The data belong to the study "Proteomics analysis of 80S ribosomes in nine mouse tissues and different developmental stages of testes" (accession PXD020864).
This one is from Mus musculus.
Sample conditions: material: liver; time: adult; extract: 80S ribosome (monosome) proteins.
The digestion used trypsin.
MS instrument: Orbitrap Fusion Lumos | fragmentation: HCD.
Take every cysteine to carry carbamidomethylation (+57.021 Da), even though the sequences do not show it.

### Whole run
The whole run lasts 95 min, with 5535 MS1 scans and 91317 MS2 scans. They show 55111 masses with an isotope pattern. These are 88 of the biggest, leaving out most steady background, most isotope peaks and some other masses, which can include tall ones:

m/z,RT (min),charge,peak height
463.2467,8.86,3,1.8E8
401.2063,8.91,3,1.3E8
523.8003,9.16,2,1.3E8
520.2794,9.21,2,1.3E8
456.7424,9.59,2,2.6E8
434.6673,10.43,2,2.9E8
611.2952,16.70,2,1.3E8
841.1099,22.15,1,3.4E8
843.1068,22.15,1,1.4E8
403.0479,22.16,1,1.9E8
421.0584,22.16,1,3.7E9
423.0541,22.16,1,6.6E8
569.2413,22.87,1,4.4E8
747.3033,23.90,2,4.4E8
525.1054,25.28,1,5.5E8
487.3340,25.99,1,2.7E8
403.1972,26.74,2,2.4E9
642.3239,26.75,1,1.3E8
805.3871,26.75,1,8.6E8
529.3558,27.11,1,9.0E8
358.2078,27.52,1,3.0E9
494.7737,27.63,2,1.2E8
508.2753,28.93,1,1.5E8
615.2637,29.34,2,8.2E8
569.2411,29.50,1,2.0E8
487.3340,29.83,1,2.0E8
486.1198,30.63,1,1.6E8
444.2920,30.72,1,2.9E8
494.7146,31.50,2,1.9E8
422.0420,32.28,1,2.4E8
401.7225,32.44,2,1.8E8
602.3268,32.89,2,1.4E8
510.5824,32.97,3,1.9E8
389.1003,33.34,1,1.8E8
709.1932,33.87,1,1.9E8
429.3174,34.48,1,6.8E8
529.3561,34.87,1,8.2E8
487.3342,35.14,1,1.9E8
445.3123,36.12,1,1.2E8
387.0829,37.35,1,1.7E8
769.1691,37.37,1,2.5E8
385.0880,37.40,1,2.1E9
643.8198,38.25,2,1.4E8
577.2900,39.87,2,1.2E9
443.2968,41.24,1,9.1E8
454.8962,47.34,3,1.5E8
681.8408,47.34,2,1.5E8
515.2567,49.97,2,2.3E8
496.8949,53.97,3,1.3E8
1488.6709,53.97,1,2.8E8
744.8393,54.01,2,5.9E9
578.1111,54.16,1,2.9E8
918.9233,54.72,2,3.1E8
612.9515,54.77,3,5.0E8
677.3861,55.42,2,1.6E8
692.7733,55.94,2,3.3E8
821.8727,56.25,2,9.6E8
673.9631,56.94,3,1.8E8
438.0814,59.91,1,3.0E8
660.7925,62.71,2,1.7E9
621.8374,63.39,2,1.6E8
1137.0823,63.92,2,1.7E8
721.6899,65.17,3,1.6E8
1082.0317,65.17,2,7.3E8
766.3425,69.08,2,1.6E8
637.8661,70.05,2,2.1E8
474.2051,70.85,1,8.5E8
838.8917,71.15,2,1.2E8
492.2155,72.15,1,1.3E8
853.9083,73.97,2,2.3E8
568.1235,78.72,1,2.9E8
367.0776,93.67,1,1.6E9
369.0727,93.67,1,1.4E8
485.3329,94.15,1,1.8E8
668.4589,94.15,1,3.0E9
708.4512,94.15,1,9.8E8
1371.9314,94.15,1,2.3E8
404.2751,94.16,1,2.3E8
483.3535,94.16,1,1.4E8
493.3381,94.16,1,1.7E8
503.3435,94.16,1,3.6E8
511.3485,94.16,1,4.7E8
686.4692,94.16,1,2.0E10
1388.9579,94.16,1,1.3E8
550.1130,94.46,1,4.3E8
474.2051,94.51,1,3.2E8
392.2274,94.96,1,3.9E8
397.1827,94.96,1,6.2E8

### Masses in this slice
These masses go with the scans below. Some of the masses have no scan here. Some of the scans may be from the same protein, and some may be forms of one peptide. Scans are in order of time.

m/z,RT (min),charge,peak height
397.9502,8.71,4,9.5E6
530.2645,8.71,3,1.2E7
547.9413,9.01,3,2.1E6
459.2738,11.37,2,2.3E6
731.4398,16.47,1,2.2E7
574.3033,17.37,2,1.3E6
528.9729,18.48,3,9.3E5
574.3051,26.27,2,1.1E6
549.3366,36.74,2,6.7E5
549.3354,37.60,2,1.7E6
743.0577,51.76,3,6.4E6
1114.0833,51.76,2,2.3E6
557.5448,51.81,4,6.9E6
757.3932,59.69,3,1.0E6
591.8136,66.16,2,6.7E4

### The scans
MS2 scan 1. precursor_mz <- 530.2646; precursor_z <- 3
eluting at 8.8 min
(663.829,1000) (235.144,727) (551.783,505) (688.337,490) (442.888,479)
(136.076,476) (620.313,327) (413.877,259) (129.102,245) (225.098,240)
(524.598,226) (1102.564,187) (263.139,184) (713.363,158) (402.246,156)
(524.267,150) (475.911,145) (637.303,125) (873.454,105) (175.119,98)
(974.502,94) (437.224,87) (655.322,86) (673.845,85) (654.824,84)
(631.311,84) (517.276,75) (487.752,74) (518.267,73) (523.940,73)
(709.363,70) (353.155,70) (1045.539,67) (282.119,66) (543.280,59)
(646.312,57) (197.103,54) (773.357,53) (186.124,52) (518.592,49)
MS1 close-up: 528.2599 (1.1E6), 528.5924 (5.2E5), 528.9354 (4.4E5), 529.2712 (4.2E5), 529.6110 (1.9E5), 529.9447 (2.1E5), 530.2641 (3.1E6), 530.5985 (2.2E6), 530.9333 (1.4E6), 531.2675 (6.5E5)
First choice: YVSHGATGKGNDQVR
Probability correct: 0.99
Other contenders: n/a
Matched peaks:
mz,ion
136.076,immonium Y
175.119,y1
186.124,int. GK
197.103,int. SH-CO
225.098,int. SH
235.144,a2
263.139,b2
282.119,int. SHG
353.155,int. SHGA
402.246,y3
413.877,y12³⁺
442.888,y13³⁺
475.911,y14³⁺
487.752,y9²⁺
517.276,y4
524.267,precursor-H2O³⁺
524.598,precursor-H2O³⁺ 13C
551.783,y11²⁺
620.313,y12²⁺
631.311,y5
654.824,y13-H2O²⁺
655.322,y13-NH3²⁺
663.829,y13²⁺
688.337,y6
713.363,y14²⁺
773.357,b8
873.454,y8
974.502,y9
1045.539,y10
1102.564,y11

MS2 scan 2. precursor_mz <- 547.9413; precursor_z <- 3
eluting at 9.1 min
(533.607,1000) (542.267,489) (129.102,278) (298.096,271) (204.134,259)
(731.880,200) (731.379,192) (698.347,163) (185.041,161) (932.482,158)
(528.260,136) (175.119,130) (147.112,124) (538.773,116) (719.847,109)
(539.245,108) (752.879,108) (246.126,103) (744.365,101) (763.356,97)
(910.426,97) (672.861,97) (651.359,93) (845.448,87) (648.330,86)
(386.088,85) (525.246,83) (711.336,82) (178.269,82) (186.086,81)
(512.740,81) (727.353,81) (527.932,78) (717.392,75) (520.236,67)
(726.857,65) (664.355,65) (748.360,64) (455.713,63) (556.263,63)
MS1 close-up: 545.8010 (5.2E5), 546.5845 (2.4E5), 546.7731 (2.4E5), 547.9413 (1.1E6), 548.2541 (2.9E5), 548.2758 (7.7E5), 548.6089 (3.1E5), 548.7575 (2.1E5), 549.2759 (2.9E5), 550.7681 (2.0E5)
First choice: HCIQK[Carbamyl]SQERVEGK
Probability correct: 0.85
Other contenders: something unlisted (prob. 0.15)
Matched peaks:
mz,ion
129.102,y1-H2O
147.112,y1
204.134,y2
298.096,b2
539.245,b4
542.267,precursor-NH3³⁺
664.355,y11-NH3²⁺
672.861,y11²⁺
711.336,b11-NH3²⁺
717.392,y6
719.847,b11²⁺
744.365,y12-NH3²⁺
748.360,b12²⁺
752.879,y12²⁺
845.448,y7
932.482,y8

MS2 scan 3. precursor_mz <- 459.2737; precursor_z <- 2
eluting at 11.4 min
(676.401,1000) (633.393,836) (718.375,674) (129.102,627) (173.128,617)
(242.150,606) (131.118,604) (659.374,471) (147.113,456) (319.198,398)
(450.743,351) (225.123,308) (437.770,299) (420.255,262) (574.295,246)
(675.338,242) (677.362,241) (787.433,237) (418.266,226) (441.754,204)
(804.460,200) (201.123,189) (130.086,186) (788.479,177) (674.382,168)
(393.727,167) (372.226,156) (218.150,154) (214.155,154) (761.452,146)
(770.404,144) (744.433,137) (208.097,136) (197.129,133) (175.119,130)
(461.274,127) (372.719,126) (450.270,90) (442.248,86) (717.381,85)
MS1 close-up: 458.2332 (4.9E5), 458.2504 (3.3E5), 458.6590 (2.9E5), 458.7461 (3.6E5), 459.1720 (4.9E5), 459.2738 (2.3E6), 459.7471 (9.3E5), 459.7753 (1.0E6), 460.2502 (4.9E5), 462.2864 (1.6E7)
First choice: LQSK[Carbamyl]VTAK
Probability correct: 0.90
Other contenders: n/a
Matched peaks:
mz,ion
129.102,y1-H2O
130.086,y1-NH3
147.113,y1
201.123,y2-NH3
214.155,a2
218.150,y2
225.123,b2-NH3
242.150,b2
319.198,y3
372.226,int. K[Carbamyl]VT
393.727,y7-H2O²⁺
418.266,y4
450.270,precursor-H2O²⁺
659.374,y6-NH3
676.401,y6
787.433,y7-NH3
804.460,y7

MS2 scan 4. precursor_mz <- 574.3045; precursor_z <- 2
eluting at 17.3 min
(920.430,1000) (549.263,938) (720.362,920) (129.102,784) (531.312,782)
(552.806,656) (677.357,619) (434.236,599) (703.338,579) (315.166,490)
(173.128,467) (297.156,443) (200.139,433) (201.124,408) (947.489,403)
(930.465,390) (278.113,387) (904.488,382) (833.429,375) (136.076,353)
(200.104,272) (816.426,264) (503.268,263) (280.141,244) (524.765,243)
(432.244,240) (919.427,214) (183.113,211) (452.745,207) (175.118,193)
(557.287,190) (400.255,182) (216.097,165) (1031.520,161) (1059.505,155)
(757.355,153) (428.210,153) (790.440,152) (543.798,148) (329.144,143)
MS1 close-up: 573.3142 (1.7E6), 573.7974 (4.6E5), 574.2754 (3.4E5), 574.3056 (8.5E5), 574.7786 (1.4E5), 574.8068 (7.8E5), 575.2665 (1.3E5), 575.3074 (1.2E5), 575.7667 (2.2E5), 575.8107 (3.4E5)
First choice: VTNIK[Carbamyl]DGTTR
Probability correct: 0.90
Other contenders: n/a
Matched peaks:
mz,ion
173.128,a2
175.118,y1
183.113,b2-H2O
201.124,b2
216.097,int. TN
297.156,b3-H2O
315.166,b3
428.210,b8-NH3²⁺
434.236,y4
524.765,y9²⁺
549.263,y5
703.338,y6-NH3
720.362,y6
816.426,y7-NH3
930.465,y8-NH3
947.489,y8
1031.520,y9-NH3

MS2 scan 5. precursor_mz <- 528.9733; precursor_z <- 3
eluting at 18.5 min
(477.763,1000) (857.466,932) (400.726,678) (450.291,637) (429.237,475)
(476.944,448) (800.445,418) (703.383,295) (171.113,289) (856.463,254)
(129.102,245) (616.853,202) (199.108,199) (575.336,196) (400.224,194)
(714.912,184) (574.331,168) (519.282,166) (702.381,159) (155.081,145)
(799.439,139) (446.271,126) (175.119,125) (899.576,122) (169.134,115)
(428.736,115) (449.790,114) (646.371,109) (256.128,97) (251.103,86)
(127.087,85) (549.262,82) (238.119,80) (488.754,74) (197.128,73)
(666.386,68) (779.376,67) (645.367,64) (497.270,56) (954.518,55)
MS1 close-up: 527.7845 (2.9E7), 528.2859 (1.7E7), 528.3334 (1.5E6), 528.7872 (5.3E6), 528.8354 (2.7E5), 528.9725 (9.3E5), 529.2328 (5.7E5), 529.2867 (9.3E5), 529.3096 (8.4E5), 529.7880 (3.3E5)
First choice: GVPVKVTNIKDGTTR
Probability correct: 0.90
Other contenders: n/a
Matched peaks:
mz,ion
129.102,a2
175.119,y1
446.271,b9-NH3²⁺
476.944,y13³⁺
549.262,y5
616.853,y11²⁺
646.371,b13-H2O²⁺
666.386,y12²⁺
714.912,y13²⁺
Looks chimeric with: TPGPGAQSALR, 2+, precursor 527.78. Ions: b2 199.108, b3 256.128, y5 574.331, y6 645.367, y8 799.439, y9 856.463

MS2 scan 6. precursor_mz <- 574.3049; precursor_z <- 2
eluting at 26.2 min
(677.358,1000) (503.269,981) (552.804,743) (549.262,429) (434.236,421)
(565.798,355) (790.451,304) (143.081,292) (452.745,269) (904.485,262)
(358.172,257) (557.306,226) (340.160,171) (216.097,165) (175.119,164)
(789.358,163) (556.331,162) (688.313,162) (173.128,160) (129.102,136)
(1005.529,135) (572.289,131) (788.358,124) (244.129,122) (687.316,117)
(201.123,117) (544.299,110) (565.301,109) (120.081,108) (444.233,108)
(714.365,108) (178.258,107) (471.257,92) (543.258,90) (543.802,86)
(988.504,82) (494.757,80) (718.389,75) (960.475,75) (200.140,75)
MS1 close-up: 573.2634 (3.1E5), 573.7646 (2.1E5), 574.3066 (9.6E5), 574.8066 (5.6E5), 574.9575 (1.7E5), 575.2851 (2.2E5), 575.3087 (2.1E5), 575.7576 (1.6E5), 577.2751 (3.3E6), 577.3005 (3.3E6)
Same precursor as scan 4, but 9 min later. A modification may sit on another residue here, which would move the fragments between the two sites. The peaks in common include scan 4's y1, y4 and y5.
First choice: [Carbamyl]-VTNIKDGTTR
Probability correct: 0.85
Other contenders: something unlisted (prob. 0.15)
Matched peaks:
mz,ion
143.081,b1
175.119,y1
216.097,int. TN
244.129,b2
340.160,b3-H2O
358.172,b3
434.236,y4
444.233,y8-NH3²⁺
452.745,y8²⁺
471.257,b4
494.757,y9-NH3²⁺
503.269,y9²⁺
549.262,y5
565.301,precursor-H2O²⁺
565.798,precursor-NH3²⁺
677.358,y6
904.485,y8
988.504,y9-NH3
1005.529,y9

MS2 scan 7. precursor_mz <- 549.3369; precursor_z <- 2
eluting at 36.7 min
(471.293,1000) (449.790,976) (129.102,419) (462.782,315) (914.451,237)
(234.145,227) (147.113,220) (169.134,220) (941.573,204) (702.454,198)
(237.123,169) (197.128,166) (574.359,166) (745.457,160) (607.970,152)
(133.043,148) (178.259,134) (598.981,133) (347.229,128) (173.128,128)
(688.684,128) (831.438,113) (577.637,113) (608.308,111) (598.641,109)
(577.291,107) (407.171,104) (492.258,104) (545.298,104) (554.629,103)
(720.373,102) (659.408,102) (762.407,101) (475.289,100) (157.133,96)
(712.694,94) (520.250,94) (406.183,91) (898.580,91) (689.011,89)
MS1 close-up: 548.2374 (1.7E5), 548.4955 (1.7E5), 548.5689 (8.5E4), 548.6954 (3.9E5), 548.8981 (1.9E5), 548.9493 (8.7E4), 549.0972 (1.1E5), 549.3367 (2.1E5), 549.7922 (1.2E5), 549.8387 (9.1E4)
First choice: GVPVK[Carbamyl]VTNIK
Probability correct: 0.65
Other contenders: [Carbamyl]-GVPVKVTNIK (prob. 0.25)
These differ only in where the modification sits.
Matched peaks, assuming the first:
mz,ion
129.102,a2
147.113,y1
462.782,y8-NH3²⁺
471.293,y8²⁺
475.289,y4
574.359,y5
745.457,y6
941.573,y8

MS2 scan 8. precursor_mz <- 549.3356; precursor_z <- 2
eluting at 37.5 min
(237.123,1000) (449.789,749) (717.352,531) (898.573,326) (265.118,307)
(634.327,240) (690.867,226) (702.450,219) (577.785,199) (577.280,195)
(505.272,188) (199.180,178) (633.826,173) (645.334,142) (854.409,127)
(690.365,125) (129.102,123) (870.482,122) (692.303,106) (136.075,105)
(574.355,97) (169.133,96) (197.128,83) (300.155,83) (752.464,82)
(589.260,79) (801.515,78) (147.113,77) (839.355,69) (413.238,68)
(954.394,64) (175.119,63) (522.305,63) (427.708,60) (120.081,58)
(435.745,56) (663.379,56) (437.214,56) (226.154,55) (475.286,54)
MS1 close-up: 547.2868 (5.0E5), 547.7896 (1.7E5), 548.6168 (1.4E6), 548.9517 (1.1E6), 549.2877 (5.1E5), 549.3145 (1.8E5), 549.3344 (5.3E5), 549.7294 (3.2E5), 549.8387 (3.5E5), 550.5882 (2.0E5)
First choice: [Carbamyl]-GVPVKVTNIK
Probability correct: 0.85
Other contenders: something unlisted (prob. 0.15)
Matched peaks:
mz,ion
129.102,y1-H2O
147.113,y1
449.789,y8²⁺
475.286,y4
574.355,y5
702.450,y6
801.515,y7
898.573,y8

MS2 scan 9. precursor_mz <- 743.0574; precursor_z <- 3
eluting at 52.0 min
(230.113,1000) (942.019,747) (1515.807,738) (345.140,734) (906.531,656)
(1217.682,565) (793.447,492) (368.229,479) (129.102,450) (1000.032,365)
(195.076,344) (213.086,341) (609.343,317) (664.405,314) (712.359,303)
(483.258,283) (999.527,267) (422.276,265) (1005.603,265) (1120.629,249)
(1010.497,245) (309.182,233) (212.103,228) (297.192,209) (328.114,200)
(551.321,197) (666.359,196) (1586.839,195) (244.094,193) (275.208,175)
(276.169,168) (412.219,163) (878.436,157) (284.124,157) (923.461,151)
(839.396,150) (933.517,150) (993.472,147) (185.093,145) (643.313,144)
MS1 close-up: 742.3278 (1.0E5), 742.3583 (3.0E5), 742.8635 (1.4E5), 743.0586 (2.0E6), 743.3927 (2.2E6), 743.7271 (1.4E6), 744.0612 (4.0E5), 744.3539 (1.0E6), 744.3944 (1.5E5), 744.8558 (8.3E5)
First choice: TQDPAKAPNSPDVLEIEFKK
Probability correct: 0.99
Other contenders: n/a
Matched peaks:
mz,ion
129.102,y1-H2O
185.093,int. SP
212.103,b2-H2O
213.086,b2-NH3
230.113,b2
244.094,int. QD
275.208,y2
276.169,int. FK
284.124,int. DPA
297.192,int. PAK
328.114,b3-NH3
345.140,b3
368.229,int. PAKA
412.219,int. DPAK
422.276,y3
551.321,y4
609.343,y10²⁺
664.405,y5
712.359,b7
793.447,y6
906.531,y7
923.461,b9
933.517,y17-NH3²⁺
942.019,y17²⁺
993.472,b10-NH3
999.527,y18²⁺
1000.032,y18²⁺ 13C
1005.603,y8
1010.497,b10
1120.629,y9
1217.682,y10
1515.807,y13
1586.839,y14

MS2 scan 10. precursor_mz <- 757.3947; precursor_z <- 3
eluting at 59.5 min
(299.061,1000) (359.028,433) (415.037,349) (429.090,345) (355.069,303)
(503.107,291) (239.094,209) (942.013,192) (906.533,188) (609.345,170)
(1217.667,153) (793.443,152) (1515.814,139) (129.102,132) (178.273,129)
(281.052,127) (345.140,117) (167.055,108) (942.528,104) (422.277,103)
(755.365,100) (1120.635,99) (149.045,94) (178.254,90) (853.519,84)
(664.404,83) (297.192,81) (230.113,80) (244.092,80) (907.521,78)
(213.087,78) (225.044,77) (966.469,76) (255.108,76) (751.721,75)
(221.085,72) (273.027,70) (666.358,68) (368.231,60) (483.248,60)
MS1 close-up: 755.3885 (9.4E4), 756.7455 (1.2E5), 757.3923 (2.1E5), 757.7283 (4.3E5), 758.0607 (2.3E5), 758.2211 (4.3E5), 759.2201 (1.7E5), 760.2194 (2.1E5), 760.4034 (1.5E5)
First choice: TQDPAK[Carbamyl]APNSPDVLEIEFKK
Probability correct: 0.15
Other contenders: [Carbamyl]-TQDPAKAPNSPDVLEIEFKK (prob. 0.10); something unlisted (prob. 0.75)
These differ only in where the modification sits.
Matched peaks, assuming the first:
mz,ion
129.102,y1-H2O
213.087,b2-NH3
230.113,b2
345.140,b3
422.277,y3
609.345,y10²⁺
664.404,y5
751.721,precursor-NH3³⁺
755.365,b7
793.443,y6
906.533,y7
966.469,b9
1120.635,y9
1217.667,y10
1515.814,y13

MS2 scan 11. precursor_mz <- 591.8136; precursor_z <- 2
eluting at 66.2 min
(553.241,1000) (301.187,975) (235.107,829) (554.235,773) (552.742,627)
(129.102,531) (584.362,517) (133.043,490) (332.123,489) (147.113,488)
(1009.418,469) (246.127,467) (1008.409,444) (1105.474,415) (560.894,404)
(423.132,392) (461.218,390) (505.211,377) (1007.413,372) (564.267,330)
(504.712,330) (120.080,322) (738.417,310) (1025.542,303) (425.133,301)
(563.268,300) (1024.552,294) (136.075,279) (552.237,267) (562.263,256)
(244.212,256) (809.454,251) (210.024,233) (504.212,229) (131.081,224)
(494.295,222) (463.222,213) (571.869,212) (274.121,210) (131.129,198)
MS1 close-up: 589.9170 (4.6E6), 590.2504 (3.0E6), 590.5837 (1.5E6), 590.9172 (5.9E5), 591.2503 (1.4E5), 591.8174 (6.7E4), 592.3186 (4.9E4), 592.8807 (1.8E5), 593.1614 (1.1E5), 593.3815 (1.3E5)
First choice: GTGGTAMLSFLK
Probability correct: 0.90
Other contenders: n/a
Matched peaks:
mz,ion
120.080,immonium F
129.102,y1-H2O
131.081,a2
147.113,y1
494.295,y4
738.417,y6
809.454,y7
1024.552,y10

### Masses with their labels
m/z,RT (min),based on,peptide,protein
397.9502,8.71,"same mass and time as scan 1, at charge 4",YVSHGATGKGNDQVR,Ass1
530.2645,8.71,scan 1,YVSHGATGKGNDQVR,Ass1
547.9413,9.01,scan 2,HCIQK[Carbamyl]SQERVEGK,Ass1
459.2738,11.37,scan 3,LQSK[Carbamyl]VTAK,Ass1
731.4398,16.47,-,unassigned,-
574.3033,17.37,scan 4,VTNIK[Carbamyl]DGTTR,Ass1
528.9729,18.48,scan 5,GVPVKVTNIKDGTTR,Ass1
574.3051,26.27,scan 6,[Carbamyl]-VTNIKDGTTR,Ass1
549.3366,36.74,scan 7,GVPVK[Carbamyl]VTNIK (site uncertain),Ass1
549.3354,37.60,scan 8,[Carbamyl]-GVPVKVTNIK,Ass1
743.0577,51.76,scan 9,TQDPAKAPNSPDVLEIEFKK,Ass1
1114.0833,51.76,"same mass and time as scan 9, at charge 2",TQDPAKAPNSPDVLEIEFKK,Ass1
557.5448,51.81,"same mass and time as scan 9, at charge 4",TQDPAKAPNSPDVLEIEFKK,Ass1
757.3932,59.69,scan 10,TQDPAK[Carbamyl]APNSPDVLEIEFKK (only a guess),"Ass1, if the peptide is right"
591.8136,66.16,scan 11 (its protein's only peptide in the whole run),GTGGTAMLSFLK,Ido2 (rests on one peptide)

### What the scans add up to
- Scans 1, 2, 3, 4, 5, 6, 7, 8 and 9: 7 peptides of Argininosuccinate synthase (Ass1, P16460). These scans cover residues 113-127, 210-244, 336-348 and 405-412 of its 412 residues. Scan 10 may belong here too.